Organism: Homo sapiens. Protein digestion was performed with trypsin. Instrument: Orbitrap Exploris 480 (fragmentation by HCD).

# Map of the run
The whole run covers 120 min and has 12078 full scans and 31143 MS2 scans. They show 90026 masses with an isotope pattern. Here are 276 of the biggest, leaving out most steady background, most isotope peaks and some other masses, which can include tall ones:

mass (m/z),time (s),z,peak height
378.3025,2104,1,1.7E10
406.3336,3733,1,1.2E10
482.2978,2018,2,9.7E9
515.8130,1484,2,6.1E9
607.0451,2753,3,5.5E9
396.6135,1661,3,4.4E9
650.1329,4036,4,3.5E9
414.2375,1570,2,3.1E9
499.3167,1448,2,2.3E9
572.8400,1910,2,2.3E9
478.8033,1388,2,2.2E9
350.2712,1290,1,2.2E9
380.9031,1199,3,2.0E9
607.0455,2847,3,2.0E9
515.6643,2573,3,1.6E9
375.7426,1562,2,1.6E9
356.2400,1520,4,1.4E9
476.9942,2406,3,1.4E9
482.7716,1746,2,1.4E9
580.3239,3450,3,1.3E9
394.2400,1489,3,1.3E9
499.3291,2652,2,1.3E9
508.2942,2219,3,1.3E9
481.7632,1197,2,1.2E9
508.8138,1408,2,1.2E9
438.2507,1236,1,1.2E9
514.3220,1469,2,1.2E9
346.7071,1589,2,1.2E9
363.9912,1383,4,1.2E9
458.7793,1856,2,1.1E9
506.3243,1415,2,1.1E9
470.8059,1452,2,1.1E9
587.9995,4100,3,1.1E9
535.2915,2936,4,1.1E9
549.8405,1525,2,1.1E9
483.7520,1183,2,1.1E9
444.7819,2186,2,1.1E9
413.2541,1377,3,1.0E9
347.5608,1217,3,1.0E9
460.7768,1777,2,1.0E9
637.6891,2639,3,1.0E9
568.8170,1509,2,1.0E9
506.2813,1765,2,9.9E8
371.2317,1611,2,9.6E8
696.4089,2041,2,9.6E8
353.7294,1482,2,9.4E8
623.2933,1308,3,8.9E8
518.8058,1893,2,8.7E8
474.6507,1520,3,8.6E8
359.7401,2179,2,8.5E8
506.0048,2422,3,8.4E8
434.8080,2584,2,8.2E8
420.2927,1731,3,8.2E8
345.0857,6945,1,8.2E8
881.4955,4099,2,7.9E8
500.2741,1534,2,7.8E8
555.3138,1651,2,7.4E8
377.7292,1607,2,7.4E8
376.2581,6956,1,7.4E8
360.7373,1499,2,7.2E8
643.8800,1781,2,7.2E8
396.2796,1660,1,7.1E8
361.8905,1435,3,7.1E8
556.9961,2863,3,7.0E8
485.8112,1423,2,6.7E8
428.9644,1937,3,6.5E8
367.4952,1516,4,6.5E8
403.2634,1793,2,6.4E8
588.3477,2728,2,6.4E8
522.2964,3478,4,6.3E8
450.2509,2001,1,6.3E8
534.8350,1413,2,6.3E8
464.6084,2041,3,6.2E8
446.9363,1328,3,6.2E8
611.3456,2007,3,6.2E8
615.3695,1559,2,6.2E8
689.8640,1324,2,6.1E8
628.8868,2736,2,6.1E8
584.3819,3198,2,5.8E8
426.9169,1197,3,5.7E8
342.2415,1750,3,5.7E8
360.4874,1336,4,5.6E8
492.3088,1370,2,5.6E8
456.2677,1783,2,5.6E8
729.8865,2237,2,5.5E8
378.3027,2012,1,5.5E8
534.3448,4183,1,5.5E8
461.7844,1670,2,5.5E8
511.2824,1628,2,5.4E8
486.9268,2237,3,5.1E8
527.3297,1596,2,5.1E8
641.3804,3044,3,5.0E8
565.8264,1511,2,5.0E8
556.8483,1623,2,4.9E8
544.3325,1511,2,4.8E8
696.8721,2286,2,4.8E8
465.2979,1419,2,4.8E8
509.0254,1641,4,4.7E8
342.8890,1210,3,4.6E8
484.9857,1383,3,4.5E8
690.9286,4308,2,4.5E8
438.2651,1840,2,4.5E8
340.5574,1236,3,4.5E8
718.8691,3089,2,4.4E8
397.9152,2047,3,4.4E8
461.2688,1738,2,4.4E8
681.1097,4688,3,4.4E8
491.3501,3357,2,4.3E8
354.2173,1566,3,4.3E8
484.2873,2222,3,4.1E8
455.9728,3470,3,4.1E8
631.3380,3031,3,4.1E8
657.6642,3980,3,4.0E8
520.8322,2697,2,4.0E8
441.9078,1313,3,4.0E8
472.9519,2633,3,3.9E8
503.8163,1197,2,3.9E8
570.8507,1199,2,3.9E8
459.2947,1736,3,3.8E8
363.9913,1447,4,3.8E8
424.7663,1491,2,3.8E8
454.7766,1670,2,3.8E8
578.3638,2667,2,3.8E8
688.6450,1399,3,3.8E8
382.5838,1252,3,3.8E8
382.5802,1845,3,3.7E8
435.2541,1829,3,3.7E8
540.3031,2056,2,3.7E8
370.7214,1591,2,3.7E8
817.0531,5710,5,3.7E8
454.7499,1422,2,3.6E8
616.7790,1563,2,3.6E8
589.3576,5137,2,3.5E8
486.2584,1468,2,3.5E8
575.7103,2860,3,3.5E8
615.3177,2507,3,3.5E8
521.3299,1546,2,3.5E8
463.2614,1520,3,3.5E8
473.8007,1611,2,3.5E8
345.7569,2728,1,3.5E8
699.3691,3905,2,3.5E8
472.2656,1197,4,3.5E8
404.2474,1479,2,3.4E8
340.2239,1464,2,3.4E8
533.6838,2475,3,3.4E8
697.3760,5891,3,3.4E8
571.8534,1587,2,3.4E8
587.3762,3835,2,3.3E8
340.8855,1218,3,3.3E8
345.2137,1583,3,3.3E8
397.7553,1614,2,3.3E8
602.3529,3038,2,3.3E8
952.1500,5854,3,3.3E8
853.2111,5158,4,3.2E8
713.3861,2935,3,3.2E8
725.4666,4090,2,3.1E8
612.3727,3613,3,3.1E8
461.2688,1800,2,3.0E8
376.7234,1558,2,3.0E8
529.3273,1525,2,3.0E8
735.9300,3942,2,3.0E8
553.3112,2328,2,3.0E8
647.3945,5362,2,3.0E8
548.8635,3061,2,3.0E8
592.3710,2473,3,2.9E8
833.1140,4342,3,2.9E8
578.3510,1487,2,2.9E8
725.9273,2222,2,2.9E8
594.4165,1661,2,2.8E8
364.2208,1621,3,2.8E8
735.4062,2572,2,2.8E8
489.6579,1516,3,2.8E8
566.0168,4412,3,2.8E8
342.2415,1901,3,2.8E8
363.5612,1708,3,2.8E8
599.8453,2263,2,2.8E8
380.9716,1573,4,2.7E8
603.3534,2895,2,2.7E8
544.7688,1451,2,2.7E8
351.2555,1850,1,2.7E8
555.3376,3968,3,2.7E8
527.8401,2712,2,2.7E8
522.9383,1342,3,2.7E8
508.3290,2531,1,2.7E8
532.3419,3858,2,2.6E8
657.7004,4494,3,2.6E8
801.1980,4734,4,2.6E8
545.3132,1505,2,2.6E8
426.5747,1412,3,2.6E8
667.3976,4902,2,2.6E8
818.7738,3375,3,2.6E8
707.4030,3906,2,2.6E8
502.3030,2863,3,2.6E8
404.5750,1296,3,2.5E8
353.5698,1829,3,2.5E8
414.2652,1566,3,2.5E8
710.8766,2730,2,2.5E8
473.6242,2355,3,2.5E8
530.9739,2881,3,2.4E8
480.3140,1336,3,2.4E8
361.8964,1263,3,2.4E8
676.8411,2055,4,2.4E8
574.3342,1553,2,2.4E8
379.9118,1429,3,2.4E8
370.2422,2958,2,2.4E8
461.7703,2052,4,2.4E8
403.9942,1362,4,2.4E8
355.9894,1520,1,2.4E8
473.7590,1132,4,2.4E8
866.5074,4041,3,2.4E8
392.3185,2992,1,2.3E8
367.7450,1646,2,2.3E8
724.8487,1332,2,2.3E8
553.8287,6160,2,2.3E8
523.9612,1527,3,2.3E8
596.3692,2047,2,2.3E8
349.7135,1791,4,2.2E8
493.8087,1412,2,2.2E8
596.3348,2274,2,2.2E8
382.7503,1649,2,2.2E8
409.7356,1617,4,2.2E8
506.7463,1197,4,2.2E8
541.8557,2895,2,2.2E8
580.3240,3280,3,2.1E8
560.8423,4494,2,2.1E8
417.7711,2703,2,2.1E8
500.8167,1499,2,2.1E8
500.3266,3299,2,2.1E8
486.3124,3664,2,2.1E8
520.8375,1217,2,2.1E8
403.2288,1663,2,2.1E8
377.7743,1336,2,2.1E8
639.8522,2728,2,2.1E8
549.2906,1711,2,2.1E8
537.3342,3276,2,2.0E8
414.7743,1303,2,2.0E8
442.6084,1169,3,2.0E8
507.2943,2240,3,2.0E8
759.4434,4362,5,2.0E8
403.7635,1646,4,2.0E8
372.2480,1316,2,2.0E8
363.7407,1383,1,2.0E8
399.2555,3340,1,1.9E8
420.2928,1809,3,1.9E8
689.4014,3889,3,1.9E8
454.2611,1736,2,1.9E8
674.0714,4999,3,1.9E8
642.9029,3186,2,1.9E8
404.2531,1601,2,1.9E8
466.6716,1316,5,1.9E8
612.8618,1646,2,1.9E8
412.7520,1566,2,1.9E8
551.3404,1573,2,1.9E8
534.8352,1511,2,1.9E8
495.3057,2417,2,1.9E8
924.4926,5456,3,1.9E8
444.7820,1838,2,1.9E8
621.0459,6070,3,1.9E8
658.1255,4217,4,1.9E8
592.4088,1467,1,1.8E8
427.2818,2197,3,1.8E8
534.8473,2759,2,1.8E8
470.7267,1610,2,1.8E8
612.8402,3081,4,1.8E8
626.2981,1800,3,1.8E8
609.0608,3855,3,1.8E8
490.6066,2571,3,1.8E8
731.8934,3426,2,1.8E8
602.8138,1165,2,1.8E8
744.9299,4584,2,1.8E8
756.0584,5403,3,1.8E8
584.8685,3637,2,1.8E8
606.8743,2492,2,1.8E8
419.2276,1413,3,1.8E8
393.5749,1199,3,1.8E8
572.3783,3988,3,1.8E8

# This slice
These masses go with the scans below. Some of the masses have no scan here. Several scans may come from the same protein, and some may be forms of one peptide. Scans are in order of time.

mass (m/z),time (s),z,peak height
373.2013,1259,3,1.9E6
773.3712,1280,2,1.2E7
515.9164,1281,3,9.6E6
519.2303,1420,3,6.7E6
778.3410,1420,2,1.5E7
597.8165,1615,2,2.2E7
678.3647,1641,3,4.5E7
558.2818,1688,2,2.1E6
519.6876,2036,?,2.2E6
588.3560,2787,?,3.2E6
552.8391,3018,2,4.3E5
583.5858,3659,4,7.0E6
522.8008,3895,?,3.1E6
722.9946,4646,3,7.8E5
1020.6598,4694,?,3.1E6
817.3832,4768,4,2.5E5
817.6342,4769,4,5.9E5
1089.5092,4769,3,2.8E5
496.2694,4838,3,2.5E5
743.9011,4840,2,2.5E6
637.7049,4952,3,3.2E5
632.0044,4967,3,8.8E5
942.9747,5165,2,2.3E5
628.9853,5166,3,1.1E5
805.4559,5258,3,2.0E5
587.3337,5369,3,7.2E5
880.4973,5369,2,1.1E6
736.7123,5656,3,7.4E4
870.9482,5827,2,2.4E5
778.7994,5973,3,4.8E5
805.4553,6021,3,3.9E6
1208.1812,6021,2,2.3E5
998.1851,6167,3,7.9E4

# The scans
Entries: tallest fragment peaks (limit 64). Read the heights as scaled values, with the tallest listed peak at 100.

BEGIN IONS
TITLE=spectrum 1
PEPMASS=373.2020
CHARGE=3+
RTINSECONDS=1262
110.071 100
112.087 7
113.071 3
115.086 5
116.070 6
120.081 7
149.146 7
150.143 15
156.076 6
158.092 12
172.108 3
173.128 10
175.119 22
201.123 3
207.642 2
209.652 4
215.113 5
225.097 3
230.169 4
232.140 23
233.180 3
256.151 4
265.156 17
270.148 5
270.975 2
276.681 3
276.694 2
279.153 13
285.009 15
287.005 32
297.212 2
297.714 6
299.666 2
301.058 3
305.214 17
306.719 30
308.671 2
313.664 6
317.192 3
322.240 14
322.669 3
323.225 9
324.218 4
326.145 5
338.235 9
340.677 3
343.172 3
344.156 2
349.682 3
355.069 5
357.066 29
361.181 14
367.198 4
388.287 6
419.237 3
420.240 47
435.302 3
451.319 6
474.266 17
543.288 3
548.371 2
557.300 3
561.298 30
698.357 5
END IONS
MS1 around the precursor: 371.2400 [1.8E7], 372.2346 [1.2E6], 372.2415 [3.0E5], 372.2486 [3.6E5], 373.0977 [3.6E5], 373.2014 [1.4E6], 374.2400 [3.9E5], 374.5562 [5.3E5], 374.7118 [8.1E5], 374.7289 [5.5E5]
Possible sequences:
#1 [TMTpro]-DHSLEGR | confident, 99%
Peak labels:
imm(H)	110.071
imm(R-NH3)	112.087
y1-NH3	158.092
int. SL-CO	173.128
y1	175.119
int. SL	201.123
y2-NH3	215.113
int. HS	225.097
y2	232.140
b2-H2O²⁺	270.148
b2²⁺	279.153
whole tag	305.214
b3-H2O²⁺	313.664
b3²⁺	322.669
y6-H2O²⁺	340.677
y3-H2O	343.172
y3-NH3	344.156
y6²⁺	349.682
y3	361.181
precursor-H2O³⁺	367.198
b1	420.240
y4	474.266
y5-H2O	543.288
b2	557.300
y5	561.298
y6	698.357

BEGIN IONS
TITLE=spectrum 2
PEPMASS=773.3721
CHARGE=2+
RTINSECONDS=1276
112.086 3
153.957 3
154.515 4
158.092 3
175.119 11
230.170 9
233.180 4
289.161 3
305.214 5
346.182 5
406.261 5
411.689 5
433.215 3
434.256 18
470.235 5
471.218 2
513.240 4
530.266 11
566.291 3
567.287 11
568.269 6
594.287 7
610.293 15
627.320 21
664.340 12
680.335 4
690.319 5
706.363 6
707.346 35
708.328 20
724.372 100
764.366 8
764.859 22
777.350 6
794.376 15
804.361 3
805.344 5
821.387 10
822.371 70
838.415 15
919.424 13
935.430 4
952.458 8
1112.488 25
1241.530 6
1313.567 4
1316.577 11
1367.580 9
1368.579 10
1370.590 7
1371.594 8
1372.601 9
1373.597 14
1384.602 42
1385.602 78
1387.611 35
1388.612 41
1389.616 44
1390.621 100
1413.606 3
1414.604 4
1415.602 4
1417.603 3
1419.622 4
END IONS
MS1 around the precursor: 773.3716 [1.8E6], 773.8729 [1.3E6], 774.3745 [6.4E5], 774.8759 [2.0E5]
Possible sequences:
#1 [TMTpro]-EC[Carbamidomethyl]NNPPPSGGGR | confident, 99%
Peak labels:
imm(R-NH3)	112.086
y1-NH3	158.092
y1	175.119
y3	289.161
whole tag	305.214
y4	346.182
a1	406.261
y5	433.215
b1	434.256
y6-NH3	513.240
y6	530.266
a2	566.291
b2	594.287
y7-NH3	610.293
y7	627.320
a3	680.335
b3-H2O	690.319
y8-H2O	706.363
y8-NH3	707.346
b3	708.328
y8	724.372
precursor-H2O²⁺	764.366
precursor-NH3²⁺	764.859
a4	794.376
b4-H2O	804.361
b4-NH3	805.344
y9-NH3	821.387
b4	822.371
y9	838.415
b5	919.424
y10-NH3	935.430
y10	952.458
y11	1112.488

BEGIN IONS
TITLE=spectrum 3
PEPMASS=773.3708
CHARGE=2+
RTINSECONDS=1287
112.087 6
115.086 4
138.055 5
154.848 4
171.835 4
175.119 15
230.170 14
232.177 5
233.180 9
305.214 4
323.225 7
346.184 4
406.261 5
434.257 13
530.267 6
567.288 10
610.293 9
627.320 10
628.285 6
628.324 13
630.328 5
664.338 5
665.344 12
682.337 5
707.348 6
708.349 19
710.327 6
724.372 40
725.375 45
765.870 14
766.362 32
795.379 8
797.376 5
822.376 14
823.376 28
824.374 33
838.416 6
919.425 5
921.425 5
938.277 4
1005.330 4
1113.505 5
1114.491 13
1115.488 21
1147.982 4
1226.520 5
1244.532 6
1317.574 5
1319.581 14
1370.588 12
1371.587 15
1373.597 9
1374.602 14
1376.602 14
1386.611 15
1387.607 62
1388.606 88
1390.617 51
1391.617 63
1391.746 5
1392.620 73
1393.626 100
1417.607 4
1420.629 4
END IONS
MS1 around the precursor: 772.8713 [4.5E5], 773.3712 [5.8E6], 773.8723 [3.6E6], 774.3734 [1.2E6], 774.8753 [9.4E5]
Same precursor as scan 2 and at about the same time. The peaks in common include scan 2's b4, b5, y1, y4, y6, y7, y8 and y9.
Possible sequences:
#1 [TMTpro]-EC[Carbamidomethyl]NNPPPSGGGR | probable, 90%
Peak labels:
imm(R-NH3)	112.087
y1	175.119
whole tag	305.214
y4	346.184
a1	406.261
b1	434.257
y6	530.267
y7-NH3	610.293
y7	627.320
y8-NH3	707.348
y8	724.372
b4	822.376
y9	838.416
b5	919.425

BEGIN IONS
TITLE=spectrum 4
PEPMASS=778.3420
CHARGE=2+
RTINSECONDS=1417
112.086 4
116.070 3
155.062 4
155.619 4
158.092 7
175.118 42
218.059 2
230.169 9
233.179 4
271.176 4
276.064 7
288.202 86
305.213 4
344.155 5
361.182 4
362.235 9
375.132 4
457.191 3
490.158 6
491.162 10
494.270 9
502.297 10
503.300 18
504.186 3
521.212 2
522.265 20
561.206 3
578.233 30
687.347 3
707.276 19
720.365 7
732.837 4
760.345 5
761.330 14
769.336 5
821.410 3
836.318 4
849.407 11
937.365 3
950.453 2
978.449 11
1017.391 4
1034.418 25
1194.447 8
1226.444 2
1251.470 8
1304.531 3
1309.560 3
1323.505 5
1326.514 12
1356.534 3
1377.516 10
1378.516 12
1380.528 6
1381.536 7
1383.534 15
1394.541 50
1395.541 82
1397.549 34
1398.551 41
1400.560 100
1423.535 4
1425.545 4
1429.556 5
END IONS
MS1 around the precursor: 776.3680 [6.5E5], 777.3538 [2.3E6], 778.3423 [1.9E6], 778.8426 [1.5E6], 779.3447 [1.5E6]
Possible sequences:
#1 [TMTpro]-GC[Carbamidomethyl]PTEEGC[Carbamidomethyl]GER | confident, 99%
Peak labels:
imm(R-NH3)	112.086
y1-NH3	158.092
y1	175.118
whole tag	305.213
y3-NH3	344.155
y3	361.182
b1	362.235
int. PTEE	457.191
a2	494.270
y4-NH3	504.186
y4	521.212
b2	522.265
y5-NH3	561.206
y5	578.233
y6	707.276
b4	720.365
precursor-H2O²⁺	769.336
a5	821.410
y7	836.318
b5	849.407
y8	937.365
a6	950.453
b6	978.449
y9-NH3	1017.391
y9	1034.418
y10	1194.447

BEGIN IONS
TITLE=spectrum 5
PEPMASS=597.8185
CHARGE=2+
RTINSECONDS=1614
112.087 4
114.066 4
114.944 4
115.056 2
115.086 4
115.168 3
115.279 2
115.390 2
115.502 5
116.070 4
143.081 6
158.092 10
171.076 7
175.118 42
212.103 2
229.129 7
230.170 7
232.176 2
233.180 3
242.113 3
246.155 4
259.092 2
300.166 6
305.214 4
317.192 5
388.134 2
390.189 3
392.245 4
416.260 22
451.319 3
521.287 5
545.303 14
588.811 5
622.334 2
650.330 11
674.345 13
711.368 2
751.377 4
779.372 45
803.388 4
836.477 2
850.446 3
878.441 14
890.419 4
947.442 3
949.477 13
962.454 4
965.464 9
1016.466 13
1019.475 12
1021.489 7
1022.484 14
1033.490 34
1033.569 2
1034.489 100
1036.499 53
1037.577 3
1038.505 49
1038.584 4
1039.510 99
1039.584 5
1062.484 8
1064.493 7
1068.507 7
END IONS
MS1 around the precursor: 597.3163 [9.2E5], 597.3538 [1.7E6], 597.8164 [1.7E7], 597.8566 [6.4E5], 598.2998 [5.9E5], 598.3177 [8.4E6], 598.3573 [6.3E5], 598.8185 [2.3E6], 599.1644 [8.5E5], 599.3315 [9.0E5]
Possible sequences:
#1 [TMTpro]-SEEEVAAR | confident, 99%
Peak labels:
imm(R-NH3)	112.087
y1-NH3	158.092
y1	175.118
y2-NH3	229.129
y2	246.155
y3-NH3	300.166
whole tag	305.214
y3	317.192
int. EEE	388.134
b1	392.245
y4	416.260
b2	521.287
y5	545.303
precursor-H2O²⁺	588.811
a3	622.334
b3	650.330
y6	674.345
a4	751.377
b4	779.372
y7	803.388
a5	850.446
b5	878.441
b6	949.477

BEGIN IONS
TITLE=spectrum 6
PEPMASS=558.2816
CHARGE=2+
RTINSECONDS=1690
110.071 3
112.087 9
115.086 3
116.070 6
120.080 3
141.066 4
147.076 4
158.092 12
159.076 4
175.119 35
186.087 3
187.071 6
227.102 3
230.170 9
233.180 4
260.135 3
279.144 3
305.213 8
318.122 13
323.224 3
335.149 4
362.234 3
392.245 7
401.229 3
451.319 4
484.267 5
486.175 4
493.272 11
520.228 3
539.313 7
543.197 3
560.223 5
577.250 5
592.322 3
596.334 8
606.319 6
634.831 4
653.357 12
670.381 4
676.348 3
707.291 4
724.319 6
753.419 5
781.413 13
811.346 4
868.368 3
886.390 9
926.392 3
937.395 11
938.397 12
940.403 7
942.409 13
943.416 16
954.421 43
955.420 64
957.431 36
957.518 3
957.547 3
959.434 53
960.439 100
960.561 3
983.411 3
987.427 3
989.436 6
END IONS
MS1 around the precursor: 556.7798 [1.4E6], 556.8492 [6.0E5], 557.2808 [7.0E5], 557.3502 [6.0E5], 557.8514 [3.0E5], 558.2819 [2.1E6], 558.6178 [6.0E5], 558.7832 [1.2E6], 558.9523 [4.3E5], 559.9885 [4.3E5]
Possible sequences:
#1 [TMTpro]-SFGGQC[Carbamidomethyl]R | confident, 99%
Peak labels:
imm(R-NH3)	112.087
imm(F)	120.080
y1-NH3	158.092
y1	175.119
whole tag	305.213
y2-NH3	318.122
y2	335.149
b1	392.245
y4	520.228
b2	539.313
y5-NH3	560.223
y5	577.250
b3	596.334
b4	653.357
y6-NH3	707.291
y6	724.319
a5	753.419
b5	781.413

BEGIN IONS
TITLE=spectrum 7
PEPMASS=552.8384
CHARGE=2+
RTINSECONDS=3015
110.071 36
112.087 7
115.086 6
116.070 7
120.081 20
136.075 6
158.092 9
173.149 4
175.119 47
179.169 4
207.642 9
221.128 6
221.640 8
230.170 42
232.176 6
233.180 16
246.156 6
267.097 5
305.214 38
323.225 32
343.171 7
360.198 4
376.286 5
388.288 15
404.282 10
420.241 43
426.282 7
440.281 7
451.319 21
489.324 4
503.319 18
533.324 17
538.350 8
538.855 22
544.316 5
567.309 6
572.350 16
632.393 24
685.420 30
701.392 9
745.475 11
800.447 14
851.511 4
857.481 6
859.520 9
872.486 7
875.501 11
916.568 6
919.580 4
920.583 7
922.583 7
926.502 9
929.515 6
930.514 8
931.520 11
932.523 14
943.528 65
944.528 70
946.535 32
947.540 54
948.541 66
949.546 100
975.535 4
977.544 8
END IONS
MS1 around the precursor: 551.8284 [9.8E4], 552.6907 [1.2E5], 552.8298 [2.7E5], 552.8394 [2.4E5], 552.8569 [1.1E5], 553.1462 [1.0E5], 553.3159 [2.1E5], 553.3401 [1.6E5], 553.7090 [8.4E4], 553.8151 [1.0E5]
Possible sequences:
#1 [TMTpro]-VEVINAR | confident, 99%
Peak labels:
imm(R-NH3)	112.087
y1-NH3	158.092
y1	175.119
y2	246.156
whole tag	305.214
y3-NH3	343.171
y3	360.198
a1	376.286
b1	404.282
b2	533.324
y5	572.350
b3	632.393
y6	701.392
b4	745.475
b5	859.520

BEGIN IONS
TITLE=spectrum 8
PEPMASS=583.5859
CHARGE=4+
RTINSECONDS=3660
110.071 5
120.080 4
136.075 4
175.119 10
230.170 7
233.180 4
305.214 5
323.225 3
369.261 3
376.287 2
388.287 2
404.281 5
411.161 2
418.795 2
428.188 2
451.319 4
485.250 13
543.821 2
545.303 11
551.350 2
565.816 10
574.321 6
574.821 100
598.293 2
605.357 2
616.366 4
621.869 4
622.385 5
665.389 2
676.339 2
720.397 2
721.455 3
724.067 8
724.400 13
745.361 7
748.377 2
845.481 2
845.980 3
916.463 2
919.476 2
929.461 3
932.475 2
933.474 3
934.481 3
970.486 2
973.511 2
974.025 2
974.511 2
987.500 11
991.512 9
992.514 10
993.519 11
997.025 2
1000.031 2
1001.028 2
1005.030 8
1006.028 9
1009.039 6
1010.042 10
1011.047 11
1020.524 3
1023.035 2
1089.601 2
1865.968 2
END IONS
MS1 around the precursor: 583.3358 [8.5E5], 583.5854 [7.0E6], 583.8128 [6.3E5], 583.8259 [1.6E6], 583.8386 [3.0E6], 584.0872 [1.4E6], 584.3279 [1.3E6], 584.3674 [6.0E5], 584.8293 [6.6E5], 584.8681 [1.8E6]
Possible sequences:
#1 [TMTpro]-K[TMTpro]VFSGDGK[TMTpro]DFYR | confident, 99%
Peak labels:
imm(F)	120.080
imm(Y)	136.075
y1	175.119
whole tag	305.214
b1²⁺	369.261
b2²⁺	418.795
y3	485.250
y6²⁺	545.303
b9³⁺	616.366
b6²⁺	621.869
b10³⁺	665.389
y10²⁺	748.377
y6	1089.601

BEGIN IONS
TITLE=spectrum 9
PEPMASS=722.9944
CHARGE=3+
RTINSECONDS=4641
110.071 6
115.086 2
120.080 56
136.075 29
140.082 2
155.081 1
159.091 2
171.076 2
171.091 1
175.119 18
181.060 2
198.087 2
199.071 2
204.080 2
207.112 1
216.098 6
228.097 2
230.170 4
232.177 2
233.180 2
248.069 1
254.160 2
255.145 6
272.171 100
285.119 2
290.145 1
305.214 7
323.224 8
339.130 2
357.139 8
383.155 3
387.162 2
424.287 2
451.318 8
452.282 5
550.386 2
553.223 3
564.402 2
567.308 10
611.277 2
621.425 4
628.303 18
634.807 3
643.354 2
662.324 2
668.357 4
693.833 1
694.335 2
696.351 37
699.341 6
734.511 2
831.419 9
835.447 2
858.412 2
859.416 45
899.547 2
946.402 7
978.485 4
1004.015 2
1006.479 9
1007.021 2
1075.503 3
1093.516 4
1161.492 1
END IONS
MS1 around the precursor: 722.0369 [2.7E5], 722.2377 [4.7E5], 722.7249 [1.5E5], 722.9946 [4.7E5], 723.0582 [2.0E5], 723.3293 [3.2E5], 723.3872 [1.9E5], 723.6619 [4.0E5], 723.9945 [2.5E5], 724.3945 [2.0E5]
Possible sequences:
#1 [TMTpro]-FDEYFSQSC[Carbamidomethyl]APGSDPR | confident, 99%
Peak labels:
imm(F)	120.080
imm(Y)	136.075
int. PG	155.081
y1	175.119
int. SQ-H2O	198.087
int. SQ	216.098
int. SC[Carbamidomethyl]	248.069
y2-H2O	254.160
y2-NH3	255.145
y2	272.171
whole tag	305.214
int. PGSD	357.139
a1	424.287
b1	452.282
b2	567.308
y6-NH3	611.277
y6	628.303
a3	668.357
b3	696.351
y7	699.341
a4	831.419
b4	859.416
y9	946.402
a5	978.485
b5	1006.479
b6-H2O	1075.503
b6	1093.516
y11	1161.492

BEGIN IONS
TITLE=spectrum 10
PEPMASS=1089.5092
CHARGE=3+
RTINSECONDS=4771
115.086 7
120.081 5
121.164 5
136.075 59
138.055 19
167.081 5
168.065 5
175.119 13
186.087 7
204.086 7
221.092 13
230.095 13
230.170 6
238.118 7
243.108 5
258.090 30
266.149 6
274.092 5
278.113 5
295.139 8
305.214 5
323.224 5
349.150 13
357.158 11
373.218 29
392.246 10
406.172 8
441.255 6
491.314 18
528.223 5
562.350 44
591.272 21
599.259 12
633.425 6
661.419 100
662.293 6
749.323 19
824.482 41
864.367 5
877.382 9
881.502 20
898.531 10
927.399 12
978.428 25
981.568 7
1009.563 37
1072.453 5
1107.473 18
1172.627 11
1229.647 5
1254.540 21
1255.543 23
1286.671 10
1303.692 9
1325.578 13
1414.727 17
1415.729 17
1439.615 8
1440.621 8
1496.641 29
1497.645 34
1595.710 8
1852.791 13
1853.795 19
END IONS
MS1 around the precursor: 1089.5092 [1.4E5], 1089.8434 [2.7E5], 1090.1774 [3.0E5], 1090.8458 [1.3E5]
Possible sequences:
#1 [TMTpro]-SVAVYGQYGGQPC[Carbamidomethyl]VGNAFETQSC[Carbamidomethyl]EPTR | confident, 99%
Peak labels:
imm(F)	120.081
imm(Y)	136.075
y1	175.119
int. GQ	186.087
int. YG	221.092
int. PC[Carbamidomethyl]-CO	230.095
int. GGQ	243.108
int. PC[Carbamidomethyl]	258.090
int. YGG	278.113
whole tag	305.214
int. YGQ	349.150
int. PC[Carbamidomethyl]V	357.158
y3	373.218
b1	392.246
int. GQYG	406.172
b2	491.314
int. PC[Carbamidomethyl]VGN	528.223
b3	562.350
int. PC[Carbamidomethyl]VGNA	599.259
a4	633.425
b4	661.419
y5	662.293
y6	749.323
b5	824.482
y7	877.382
b6	881.502
y8	978.428
a7	981.568
b7	1009.563
y9	1107.473
b8	1172.627
b9	1229.647
y10	1254.540
y10 iso1	1255.543
b10	1286.671
y11	1325.578
b11	1414.727
b11 iso1	1415.729
y12	1439.615
y12 iso1	1440.621
y13	1496.641
y13 iso1	1497.645
y14	1595.710
y16	1852.791
y16 iso1	1853.795

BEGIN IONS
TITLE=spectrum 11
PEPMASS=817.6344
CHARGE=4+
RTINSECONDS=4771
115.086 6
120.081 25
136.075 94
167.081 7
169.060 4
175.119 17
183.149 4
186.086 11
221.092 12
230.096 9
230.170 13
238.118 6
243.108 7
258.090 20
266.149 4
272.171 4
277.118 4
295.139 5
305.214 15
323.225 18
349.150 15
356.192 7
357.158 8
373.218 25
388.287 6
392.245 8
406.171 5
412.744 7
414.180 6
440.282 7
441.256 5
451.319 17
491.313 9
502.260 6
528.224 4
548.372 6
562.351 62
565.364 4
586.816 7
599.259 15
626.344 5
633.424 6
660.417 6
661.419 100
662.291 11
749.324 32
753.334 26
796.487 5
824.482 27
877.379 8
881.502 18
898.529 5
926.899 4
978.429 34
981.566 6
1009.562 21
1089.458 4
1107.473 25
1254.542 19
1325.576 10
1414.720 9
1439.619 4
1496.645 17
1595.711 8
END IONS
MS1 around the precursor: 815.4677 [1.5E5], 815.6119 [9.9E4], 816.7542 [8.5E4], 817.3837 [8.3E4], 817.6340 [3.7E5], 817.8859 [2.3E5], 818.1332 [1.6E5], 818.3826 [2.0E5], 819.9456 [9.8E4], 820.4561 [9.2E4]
Possible sequences:
#1 [TMTpro]-SVAVYGQYGGQPC[Carbamidomethyl]VGNAFETQSC[Carbamidomethyl]EPTR at M+1 | confident, 99%
Peak labels:
imm(F)	120.081
imm(Y)	136.075
y1	175.119
int. GQ	186.086
int. YG	221.092
int. PC[Carbamidomethyl]-CO	230.096
int. GGQ	243.108
int. PC[Carbamidomethyl]	258.090
int. FE	277.118
whole tag	305.214
int. YGQ	349.150
y3-NH3	356.192
int. PC[Carbamidomethyl]V	357.158
y3	373.218
b1	392.245
int. GQYG	406.171
int. PC[Carbamidomethyl]VG	414.180
b2	491.313
y4	502.260
int. PC[Carbamidomethyl]VGN	528.224
b3	562.351
int. PC[Carbamidomethyl]VGNA	599.259
a4	633.424
b4	661.419
y5	662.291
y6	749.324
a5	796.487
b5	824.482
y7	877.379
b6	881.502
y16²⁺	926.899
y8	978.429
a7	981.566
b7	1009.562
y9-H2O	1089.458
y9	1107.473
y10	1254.542
y11	1325.576
b11	1414.720
y12	1439.619
y13	1496.645
y14	1595.711

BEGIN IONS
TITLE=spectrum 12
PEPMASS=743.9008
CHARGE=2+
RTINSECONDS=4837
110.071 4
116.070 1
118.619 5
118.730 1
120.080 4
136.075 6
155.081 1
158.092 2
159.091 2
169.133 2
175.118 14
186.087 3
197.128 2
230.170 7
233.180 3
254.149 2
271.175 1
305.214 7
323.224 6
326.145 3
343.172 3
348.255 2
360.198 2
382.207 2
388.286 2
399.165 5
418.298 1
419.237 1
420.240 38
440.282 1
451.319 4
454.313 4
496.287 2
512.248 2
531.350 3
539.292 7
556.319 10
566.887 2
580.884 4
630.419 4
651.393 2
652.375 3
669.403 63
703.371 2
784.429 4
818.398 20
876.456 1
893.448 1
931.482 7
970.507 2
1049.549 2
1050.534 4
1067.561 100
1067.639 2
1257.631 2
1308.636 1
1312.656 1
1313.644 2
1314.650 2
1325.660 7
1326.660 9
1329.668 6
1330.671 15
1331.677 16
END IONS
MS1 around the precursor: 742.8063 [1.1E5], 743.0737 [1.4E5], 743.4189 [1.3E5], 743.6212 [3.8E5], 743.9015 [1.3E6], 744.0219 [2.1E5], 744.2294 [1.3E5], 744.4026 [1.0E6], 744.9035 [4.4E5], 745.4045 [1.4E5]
Possible sequences:
#1 [TMTpro]-DPWDLPVGQR | confident, 99%
Peak labels:
y1-NH3	158.092
imm(W)	159.091
int. PV-CO	169.133
y1	175.118
int. GQ	186.087
int. PV	197.128
int. PVG	254.149
whole tag	305.214
y3-NH3	343.172
y3	360.198
int. PVGQ	382.207
int. PWD	399.165
b1	420.240
int. PWDL	512.248
y5-NH3	539.292
y5	556.319
y6-NH3	652.375
y6	669.403
b3	703.371
y7	784.429
b4	818.398
b5	931.482
y8	970.507
y9-H2O	1049.549
y9-NH3	1050.534
y9	1067.561

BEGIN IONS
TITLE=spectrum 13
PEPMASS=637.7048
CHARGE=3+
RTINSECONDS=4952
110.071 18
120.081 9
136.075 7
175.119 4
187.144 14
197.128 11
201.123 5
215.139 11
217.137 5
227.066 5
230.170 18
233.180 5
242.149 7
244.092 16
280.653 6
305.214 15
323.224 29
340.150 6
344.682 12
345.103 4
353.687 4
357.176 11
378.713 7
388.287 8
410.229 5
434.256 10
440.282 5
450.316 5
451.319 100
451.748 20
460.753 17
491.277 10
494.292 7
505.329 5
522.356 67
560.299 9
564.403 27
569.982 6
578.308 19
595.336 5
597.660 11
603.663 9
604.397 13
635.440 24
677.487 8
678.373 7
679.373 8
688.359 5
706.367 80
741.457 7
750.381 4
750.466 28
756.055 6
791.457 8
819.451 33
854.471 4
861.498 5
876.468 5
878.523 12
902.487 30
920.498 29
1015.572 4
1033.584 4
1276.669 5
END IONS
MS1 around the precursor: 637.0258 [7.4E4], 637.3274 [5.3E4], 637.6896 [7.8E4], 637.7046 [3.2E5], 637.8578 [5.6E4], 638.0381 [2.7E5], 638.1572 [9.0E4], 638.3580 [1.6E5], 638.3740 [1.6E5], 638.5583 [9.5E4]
Possible sequences:
#1 [TMTpro]-EGSQLTLQDLAK[TMTpro] | confident, 99%
Peak labels:
int. LT-CO	187.144
int. LT-H2O	197.128
int. LT	215.139
int. QL	242.149
int. QD	244.092
whole tag	305.214
int. LQD	357.176
b1	434.256
y1	451.319
b2	491.277
y2-NH3	505.329
y2	522.356
b3-H2O	560.299
b3	578.308
y3	635.440
a4	678.373
b4-H2O	688.359
b4	706.367
y4	750.466
a5	791.457
b5	819.451
y5-NH3	861.498
y5	878.523
b6-H2O	902.487
b6	920.498
b7-H2O	1015.572
b7	1033.584
b9	1276.669

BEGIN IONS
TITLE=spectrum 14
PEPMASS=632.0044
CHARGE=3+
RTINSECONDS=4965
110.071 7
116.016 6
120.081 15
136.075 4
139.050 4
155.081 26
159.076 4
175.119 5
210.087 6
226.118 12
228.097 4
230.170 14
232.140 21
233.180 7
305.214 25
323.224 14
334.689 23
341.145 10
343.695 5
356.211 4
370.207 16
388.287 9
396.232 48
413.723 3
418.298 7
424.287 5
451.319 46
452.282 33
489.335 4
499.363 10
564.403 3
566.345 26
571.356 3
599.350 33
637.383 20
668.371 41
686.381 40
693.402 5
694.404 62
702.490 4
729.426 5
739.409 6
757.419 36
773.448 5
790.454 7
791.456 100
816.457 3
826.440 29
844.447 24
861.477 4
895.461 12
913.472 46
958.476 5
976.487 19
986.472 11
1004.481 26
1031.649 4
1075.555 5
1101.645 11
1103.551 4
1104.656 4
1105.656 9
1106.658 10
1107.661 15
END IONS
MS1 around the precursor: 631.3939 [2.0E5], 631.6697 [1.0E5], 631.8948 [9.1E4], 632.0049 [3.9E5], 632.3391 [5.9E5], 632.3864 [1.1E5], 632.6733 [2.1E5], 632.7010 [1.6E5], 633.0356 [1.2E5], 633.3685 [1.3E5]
Possible sequences:
#1 [TMTpro]-FFSASC[Carbamidomethyl]VPGADK[TMTpro] | confident, 99%
Peak labels:
imm(F)	120.081
int. PG	155.081
int. SA	159.076
int. PGA	226.118
whole tag	305.214
int. PGAD	341.145
y5²⁺	396.232
a1	424.287
y1	451.319
b1	452.282
y2	566.345
a2	571.356
b2	599.350
y3	637.383
b3-H2O	668.371
b3	686.381
y4	694.404
a4	729.426
b4-H2O	739.409
b4	757.419
y5-H2O	773.448
y5	791.456
a5	816.457
b5-H2O	826.440
b5	844.447
a6	976.487
b6-H2O	986.472
b6	1004.481
a7	1075.555
b7	1103.551

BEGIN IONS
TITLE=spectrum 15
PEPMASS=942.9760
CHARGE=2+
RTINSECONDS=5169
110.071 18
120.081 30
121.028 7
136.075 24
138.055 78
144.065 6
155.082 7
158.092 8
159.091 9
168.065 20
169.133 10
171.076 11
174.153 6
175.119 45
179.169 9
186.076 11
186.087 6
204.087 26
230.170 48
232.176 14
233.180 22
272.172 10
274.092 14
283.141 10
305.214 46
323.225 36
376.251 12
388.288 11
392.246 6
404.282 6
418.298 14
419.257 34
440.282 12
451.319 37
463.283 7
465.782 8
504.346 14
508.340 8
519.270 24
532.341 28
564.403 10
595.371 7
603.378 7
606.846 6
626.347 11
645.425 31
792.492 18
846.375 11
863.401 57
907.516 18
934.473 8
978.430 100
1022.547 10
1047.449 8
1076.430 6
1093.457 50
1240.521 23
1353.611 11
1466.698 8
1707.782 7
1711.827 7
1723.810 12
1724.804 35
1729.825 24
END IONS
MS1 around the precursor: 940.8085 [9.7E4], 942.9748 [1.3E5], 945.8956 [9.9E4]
Possible sequences:
#1 [TMTpro]-NLLFN[Deamidated]DNTEC[Carbamidomethyl]LAR | confident, 99%
Peak labels:
imm(F)	120.081
y1-NH3	158.092
y1	175.119
whole tag	305.214
b1	419.257
a2	504.346
y4	519.270
b2	532.341
b3	645.425
b4	792.492
y7-NH3	846.375
y7	863.401
b5	907.516
y8	978.430
b6	1022.547
y9-NH3	1076.430
y9	1093.457
y10	1240.521
y11	1353.611
y12	1466.698

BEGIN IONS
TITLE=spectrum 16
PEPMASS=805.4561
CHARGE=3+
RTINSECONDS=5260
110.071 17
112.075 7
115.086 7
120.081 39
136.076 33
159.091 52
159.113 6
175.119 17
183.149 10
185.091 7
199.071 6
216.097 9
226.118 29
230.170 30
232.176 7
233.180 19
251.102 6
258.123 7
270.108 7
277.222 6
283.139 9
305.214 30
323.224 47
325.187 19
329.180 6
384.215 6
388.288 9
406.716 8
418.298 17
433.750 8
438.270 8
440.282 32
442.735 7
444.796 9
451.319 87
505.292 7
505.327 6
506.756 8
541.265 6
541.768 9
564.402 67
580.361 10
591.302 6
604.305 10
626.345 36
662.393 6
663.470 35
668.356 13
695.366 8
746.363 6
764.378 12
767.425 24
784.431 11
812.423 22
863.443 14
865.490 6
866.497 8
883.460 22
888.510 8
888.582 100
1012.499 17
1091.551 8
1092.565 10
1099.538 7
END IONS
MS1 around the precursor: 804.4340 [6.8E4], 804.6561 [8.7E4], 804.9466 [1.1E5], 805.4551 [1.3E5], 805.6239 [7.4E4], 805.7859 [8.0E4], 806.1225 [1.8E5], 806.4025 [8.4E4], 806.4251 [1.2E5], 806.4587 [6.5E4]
Possible sequences:
#1 [TMTpro]-YSAWAESVTNLPQVIK[TMTpro] | confident, 99%
Peak labels:
imm(Y)	136.076
imm(W)	159.091
int. TN	216.097
int. PQ	226.118
int. AW	258.123
whole tag	305.214
int. NLP	325.187
int. TNL	329.180
int. LPQV	438.270
a1	440.282
y5²⁺	444.796
y1	451.319
y2	564.402
b3	626.345
y3	663.470
a4	784.431
b4	812.423
b5	883.460
y5	888.582
b6	1012.499
b7	1099.538

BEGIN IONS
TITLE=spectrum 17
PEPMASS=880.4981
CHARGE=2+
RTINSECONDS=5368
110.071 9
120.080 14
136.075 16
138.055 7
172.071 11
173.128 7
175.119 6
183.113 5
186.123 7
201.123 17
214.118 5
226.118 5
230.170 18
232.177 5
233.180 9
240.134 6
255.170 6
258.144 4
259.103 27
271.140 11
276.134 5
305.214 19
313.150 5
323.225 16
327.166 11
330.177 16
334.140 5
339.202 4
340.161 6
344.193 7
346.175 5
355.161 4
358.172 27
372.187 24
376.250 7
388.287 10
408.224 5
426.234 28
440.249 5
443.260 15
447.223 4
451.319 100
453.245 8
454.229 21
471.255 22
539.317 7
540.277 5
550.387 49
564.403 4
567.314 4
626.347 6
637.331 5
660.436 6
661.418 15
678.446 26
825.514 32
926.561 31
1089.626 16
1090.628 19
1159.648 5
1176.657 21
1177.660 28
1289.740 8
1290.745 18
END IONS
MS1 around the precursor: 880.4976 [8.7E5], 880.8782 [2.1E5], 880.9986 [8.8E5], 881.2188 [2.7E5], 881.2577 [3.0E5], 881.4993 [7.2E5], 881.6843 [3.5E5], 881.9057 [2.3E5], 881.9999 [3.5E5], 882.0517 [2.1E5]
Possible sequences:
#1 LSGNVLSYTFQVK[TMTpro] | confident, 99%
Peak labels:
imm(F)	120.080
imm(Y)	136.075
int. GN	172.071
a2	173.128
b2-H2O	183.113
int. NV-CO	186.123
b2	201.123
int. NV	214.118
b3-H2O	240.134
b3	258.144
int. SGN	259.103
int. GNV	271.140
int. FQ	276.134
whole tag	305.214
a4	344.193
b4-NH3	355.161
int. SGNV	358.172
b4	372.187
a5	443.260
y1	451.319
b5-H2O	453.245
b5-NH3	454.229
b5	471.255
y2	550.387
b6-NH3	567.314
y3-H2O	660.436
y3-NH3	661.418
y3	678.446
y4	825.514
y5	926.561
y6	1089.626
y6 iso1	1090.628
y7	1176.657
y7 iso1	1177.660
y8	1289.740

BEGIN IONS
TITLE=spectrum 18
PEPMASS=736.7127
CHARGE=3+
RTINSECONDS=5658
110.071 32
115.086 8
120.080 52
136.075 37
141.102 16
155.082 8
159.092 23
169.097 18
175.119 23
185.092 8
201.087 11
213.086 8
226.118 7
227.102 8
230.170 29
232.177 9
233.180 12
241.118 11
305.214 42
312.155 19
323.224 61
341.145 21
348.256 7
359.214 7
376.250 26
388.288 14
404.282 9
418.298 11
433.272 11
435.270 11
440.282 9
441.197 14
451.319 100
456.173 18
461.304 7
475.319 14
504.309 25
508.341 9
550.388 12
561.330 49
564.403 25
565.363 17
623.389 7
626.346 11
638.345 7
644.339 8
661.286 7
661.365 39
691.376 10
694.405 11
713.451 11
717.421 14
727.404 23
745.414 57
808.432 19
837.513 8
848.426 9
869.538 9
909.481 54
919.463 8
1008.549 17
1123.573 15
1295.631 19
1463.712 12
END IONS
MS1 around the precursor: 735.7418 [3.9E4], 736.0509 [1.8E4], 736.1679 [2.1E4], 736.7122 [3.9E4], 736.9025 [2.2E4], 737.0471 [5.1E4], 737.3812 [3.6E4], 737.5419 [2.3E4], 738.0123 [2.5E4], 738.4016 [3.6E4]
Possible sequences:
#1 [TMTpro]-AGAGPSPAGDDVTFPEFLR | confident, 99%
Peak labels:
imm(F)	120.080
y1	175.119
int. AGP	226.118
whole tag	305.214
int. PAGD	341.145
a1	348.256
b1	376.250
b2	433.272
y3	435.270
int. PAGDD	456.173
b3	504.309
b4	561.330
y5-NH3	644.339
y5	661.365
a6	717.421
b6-H2O	727.404
b6	745.414
y6	808.432
y7	909.481
y8	1008.549
y9	1123.573
y11	1295.631
y13	1463.712

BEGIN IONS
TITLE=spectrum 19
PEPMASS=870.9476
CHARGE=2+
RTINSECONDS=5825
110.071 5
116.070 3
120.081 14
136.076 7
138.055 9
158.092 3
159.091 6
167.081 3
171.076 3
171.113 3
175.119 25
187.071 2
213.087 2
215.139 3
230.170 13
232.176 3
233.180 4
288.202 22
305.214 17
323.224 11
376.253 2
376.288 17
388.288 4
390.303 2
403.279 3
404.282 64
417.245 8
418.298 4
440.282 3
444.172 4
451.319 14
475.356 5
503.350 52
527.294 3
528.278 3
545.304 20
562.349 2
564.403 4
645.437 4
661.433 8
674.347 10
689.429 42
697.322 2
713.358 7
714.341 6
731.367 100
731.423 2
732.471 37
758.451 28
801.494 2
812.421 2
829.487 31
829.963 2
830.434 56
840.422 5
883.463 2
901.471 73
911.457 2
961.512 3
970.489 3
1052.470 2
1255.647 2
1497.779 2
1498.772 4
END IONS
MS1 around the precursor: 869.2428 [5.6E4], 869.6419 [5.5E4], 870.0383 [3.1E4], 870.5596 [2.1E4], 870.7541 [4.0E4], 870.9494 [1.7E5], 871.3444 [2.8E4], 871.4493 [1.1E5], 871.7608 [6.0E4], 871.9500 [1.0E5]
Possible sequences:
#1 [TMTpro]-VVWC[Trioxidation]AVGEQELR | probable, 90%
Peak labels:
y1-NH3	158.092
imm(W)	159.091
int. AV	171.113
y1	175.119
int. GE	187.071
y2	288.202
whole tag	305.214
a1	376.288
b1	404.282
y3	417.245
int. GEQE	444.172
a2	475.356
b2	503.350
y4-H2O	527.294
y4-NH3	528.278
y4	545.304
a3	661.433
y5	674.347
b3	689.429
y6-H2O	713.358
y6-NH3	714.341
y6	731.367
y7-H2O	812.421
y7	830.434
b4	840.422
y8-H2O	883.463
y8	901.471
b5	911.457
y9	1052.470

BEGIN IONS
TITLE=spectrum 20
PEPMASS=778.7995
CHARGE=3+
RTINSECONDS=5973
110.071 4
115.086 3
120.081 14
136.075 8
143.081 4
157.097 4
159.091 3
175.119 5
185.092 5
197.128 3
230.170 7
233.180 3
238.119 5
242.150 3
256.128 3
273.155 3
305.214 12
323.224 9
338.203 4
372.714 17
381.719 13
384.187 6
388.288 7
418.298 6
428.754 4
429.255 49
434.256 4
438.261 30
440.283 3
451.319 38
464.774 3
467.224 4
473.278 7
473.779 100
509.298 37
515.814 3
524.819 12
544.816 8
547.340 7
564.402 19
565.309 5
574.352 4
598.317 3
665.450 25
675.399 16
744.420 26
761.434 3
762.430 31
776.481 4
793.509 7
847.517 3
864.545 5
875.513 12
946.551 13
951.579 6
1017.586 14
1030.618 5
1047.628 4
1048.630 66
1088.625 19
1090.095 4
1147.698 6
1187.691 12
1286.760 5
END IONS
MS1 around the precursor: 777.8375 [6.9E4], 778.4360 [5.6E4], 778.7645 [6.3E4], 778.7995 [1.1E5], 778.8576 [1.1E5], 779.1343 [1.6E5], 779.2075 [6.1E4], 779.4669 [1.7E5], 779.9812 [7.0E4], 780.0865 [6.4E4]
Possible sequences:
#1 [TMTpro]-ELQSLAAAVVPSAQTLK[TMTpro] | confident, 99%
Peak labels:
int. AA-CO	115.086
int. AA	143.081
int. PS-CO	157.097
int. PS	185.092
int. VP	197.128
int. PSA-H2O	238.119
int. LQ	242.150
int. PSA	256.128
whole tag	305.214
int. PSAQ	384.187
b1	434.256
y1	451.319
y7-H2O²⁺	515.814
y7²⁺	524.819
b2	547.340
y2	564.402
y8²⁺	574.352
int. PSAQTL	598.317
y3	665.450
b3	675.399
b4-H2O	744.420
b4	762.430
y4-NH3	776.481
y4	793.509
y5-NH3	847.517
y5	864.545
b5	875.513
b6	946.551
y6	951.579
b7	1017.586
y7-H2O	1030.618
y7	1048.630
b8	1088.625
y8	1147.698
b9	1187.691
b10	1286.760

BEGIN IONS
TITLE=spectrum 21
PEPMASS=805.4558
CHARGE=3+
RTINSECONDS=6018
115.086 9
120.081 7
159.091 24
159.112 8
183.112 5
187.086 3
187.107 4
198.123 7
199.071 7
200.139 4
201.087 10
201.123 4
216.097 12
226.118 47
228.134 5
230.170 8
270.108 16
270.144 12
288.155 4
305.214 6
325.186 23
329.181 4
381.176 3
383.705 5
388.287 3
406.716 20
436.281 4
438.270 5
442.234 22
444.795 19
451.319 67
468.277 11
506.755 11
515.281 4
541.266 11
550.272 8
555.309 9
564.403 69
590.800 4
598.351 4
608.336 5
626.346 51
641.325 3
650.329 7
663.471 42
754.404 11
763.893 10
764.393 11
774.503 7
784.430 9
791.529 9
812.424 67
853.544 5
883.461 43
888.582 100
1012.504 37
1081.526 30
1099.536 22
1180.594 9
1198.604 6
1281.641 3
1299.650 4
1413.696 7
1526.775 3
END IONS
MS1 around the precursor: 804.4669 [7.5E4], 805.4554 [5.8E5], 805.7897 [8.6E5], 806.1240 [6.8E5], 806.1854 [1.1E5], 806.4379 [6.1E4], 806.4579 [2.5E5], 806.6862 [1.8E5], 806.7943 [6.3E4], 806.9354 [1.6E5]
Same precursor as scan 16, but 13 min later. Shared peaks include that scan's b5, b6, b7, y1, y2, y3, y5 and y5²⁺.
Possible sequences:
#1 [TMTpro]-YSAWAESVTNLPQVIK[TMTpro] | confident, 99%
Peak labels:
imm(W)	159.091
int. SV-CO	159.112
int. VT-H2O	183.112
int. SV	187.107
int. PQ-CO	198.123
int. NL-CO	200.139
int. AE	201.087
int. VT	201.123
int. TN	216.097
int. PQ	226.118
int. NL	228.134
int. SVT-H2O	270.144
int. SVT	288.155
whole tag	305.214
int. NLP	325.186
int. TNL	329.181
y5-NH3²⁺	436.281
int. LPQV	438.270
y5²⁺	444.795
y1	451.319
b1	468.277
b2	555.309
y2	564.403
a3	598.351
b3-H2O	608.336
b3	626.346
y3	663.471
y4-NH3	774.503
a4	784.430
y4	791.529
b4	812.424
b5	883.461
y5	888.582
b6	1012.504
b7-H2O	1081.526
b7	1099.536
b8-H2O	1180.594
b8	1198.604
b9-H2O	1281.641
b9	1299.650
b10	1413.696
b11	1526.775

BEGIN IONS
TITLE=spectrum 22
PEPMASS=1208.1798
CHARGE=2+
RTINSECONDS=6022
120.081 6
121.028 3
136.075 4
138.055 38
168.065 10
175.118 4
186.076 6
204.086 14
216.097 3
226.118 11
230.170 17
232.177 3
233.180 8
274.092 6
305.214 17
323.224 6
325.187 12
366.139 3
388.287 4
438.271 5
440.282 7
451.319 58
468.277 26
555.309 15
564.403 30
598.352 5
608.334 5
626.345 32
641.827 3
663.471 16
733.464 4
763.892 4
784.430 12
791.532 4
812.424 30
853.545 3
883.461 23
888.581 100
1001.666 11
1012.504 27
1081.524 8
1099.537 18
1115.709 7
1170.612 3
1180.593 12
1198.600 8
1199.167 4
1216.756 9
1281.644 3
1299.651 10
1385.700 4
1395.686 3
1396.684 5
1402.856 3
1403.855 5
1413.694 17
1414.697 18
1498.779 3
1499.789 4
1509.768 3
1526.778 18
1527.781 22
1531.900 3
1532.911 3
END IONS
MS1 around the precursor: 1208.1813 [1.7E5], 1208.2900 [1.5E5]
Possible sequences:
#1 [TMTpro]-YSAWAESVTNLPQVIK[TMTpro] at M+1 | confident, 99%
Peak labels:
imm(Y)	136.075
int. TN	216.097
int. PQ	226.118
whole tag	305.214
int. NLP	325.187
int. LPQV	438.271
a1	440.282
y1	451.319
b1	468.277
b2	555.309
y2	564.403
a3	598.352
b3-H2O	608.334
b3	626.345
y3	663.471
a4	784.430
y4	791.532
b4	812.424
b5	883.461
y5	888.581
y6	1001.666
b6	1012.504
b7-H2O	1081.524
b7	1099.537
y7	1115.709
a8	1170.612
b8-H2O	1180.593
b8	1198.600
precursor-NH3²⁺	1199.167
y8	1216.756
b9-H2O	1281.644
b9	1299.651
a10	1385.700
b10-H2O	1395.686
b10-H2O iso1	1396.684
y10	1402.856
y10 iso1	1403.855
b10	1413.694
b10 iso1	1414.697
a11	1498.779
a11 iso1	1499.789
b11	1526.778
b11 iso1	1527.781
y11	1531.900
y11 iso1	1532.911

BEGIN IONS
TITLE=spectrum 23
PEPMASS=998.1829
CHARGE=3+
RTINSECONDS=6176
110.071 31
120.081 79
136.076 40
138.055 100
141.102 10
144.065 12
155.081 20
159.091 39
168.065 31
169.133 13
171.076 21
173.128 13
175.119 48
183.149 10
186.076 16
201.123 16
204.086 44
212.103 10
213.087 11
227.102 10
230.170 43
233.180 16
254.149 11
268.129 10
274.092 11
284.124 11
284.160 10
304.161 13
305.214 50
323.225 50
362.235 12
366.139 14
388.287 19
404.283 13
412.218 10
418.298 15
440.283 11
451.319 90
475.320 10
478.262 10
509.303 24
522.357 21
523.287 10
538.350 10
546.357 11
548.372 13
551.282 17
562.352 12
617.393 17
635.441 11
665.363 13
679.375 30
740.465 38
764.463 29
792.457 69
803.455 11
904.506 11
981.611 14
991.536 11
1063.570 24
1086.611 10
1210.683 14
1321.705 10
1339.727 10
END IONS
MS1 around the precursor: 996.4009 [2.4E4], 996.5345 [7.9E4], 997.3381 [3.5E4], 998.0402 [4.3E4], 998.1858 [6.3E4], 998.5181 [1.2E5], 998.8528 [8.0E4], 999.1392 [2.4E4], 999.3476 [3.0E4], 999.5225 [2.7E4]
Possible sequences:
#1 [TMTpro]-QIAEGTSISEM[Oxidation]WQNDLQPLLIER at M+1 | likely, 70%
#2 [TMTpro]-QIAEGTSISEMW[Oxidation]QNDLQPLLIER at M+1 | unlikely, 15%
Localization is not certain.
Peak labels (top candidate):
imm(W)	159.091
y1	175.119
y2	304.161
whole tag	305.214
b2	546.357
b3	617.393
y6	740.465
b5	803.455
b6	904.506
y8	981.611
b7	991.536
b8-H2O	1086.611
y10	1210.683
y11-NH3	1321.705

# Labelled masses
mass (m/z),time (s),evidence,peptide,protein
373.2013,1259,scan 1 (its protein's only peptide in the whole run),[TMTpro]-DHSLEGR,QPCT (rests on one peptide)
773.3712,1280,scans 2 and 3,[TMTpro]-EC[Carbamidomethyl]NNPPPSGGGR,C7
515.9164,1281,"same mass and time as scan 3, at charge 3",[TMTpro]-EC[Carbamidomethyl]NNPPPSGGGR,C7
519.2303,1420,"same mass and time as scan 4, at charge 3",[TMTpro]-GC[Carbamidomethyl]PTEEGC[Carbamidomethyl]GER,C7
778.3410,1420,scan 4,[TMTpro]-GC[Carbamidomethyl]PTEEGC[Carbamidomethyl]GER,C7
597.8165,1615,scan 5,[TMTpro]-SEEEVAAR,LTF
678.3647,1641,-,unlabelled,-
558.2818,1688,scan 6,[TMTpro]-SFGGQC[Carbamidomethyl]R,C7
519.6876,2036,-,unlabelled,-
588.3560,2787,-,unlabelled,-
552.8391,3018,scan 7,[TMTpro]-VEVINAR,GGT5
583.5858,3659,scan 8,[TMTpro]-K[TMTpro]VFSGDGK[TMTpro]DFYR,C7
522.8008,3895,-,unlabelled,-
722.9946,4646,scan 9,[TMTpro]-FDEYFSQSC[Carbamidomethyl]APGSDPR,LTF
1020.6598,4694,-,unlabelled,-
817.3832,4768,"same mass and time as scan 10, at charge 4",[TMTpro]-SVAVYGQYGGQPC[Carbamidomethyl]VGNAFETQSC[Carbamidomethyl]EPTR,C7
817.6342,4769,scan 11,[TMTpro]-SVAVYGQYGGQPC[Carbamidomethyl]VGNAFETQSC[Carbamidomethyl]EPTR at M+1,C7
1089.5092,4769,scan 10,[TMTpro]-SVAVYGQYGGQPC[Carbamidomethyl]VGNAFETQSC[Carbamidomethyl]EPTR,C7
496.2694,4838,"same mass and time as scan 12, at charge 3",[TMTpro]-DPWDLPVGQR,CHST14
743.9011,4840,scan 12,[TMTpro]-DPWDLPVGQR,CHST14
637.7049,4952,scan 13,[TMTpro]-EGSQLTLQDLAK[TMTpro],GGT5
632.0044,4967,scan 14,[TMTpro]-FFSASC[Carbamidomethyl]VPGADK[TMTpro],LTF
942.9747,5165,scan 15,[TMTpro]-NLLFN[Deamidated]DNTEC[Carbamidomethyl]LAR,LTF
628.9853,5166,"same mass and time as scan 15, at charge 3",[TMTpro]-NLLFN[Deamidated]DNTEC[Carbamidomethyl]LAR,LTF
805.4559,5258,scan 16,[TMTpro]-YSAWAESVTNLPQVIK[TMTpro],C7
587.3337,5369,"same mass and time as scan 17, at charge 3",LSGNVLSYTFQVK[TMTpro],C7
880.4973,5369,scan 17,LSGNVLSYTFQVK[TMTpro],C7
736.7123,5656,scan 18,[TMTpro]-AGAGPSPAGDDVTFPEFLR,CHST14
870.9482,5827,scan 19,[TMTpro]-VVWC[Trioxidation]AVGEQELR,LTF
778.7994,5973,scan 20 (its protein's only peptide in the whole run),[TMTpro]-ELQSLAAAVVPSAQTLK[TMTpro],PDE5A (rests on one peptide)
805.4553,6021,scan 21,[TMTpro]-YSAWAESVTNLPQVIK[TMTpro],C7
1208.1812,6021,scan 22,[TMTpro]-YSAWAESVTNLPQVIK[TMTpro] at M+1,C7
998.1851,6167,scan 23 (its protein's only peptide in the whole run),[TMTpro]-QIAEGTSISEM[Oxidation]WQNDLQPLLIER at M+1 (site uncertain),QPCT (rests on one peptide)

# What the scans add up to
- Scans 1 and 23: 2 peptides of Glutaminyl-peptide cyclotransferase (QPCT, Q16769). These scans cover residues 55-77 and 286-292 of its 361 residues.
- Scans 2, 3, 4, 6, 8, 10, 11, 16, 17, 21 and 22: 7 peptides of Complement component C7 (C7, P10643). These scans cover residues 51-88, 160-191, 403-418 and 522-533 of its 843 residues.
- Scans 5, 9, 14, 15 and 19: 5 peptides of Lactotransferrin (LTF, P02788). These scans cover residues 171-182, 353-360, 364-375, 504-519 and 659-671 of its 710 residues.
- Scans 7 and 13: 2 peptides of Glutathione hydrolase 5 proenzyme (GGT5, P36269). These scans cover residues 104-110 and 251-262 of its 586 residues.
- Scans 12 and 18: 2 peptides of Carbohydrate sulfotransferase 14 (CHST14, Q8NCH0). These scans cover residues 125-134 and 247-265 of its 376 residues.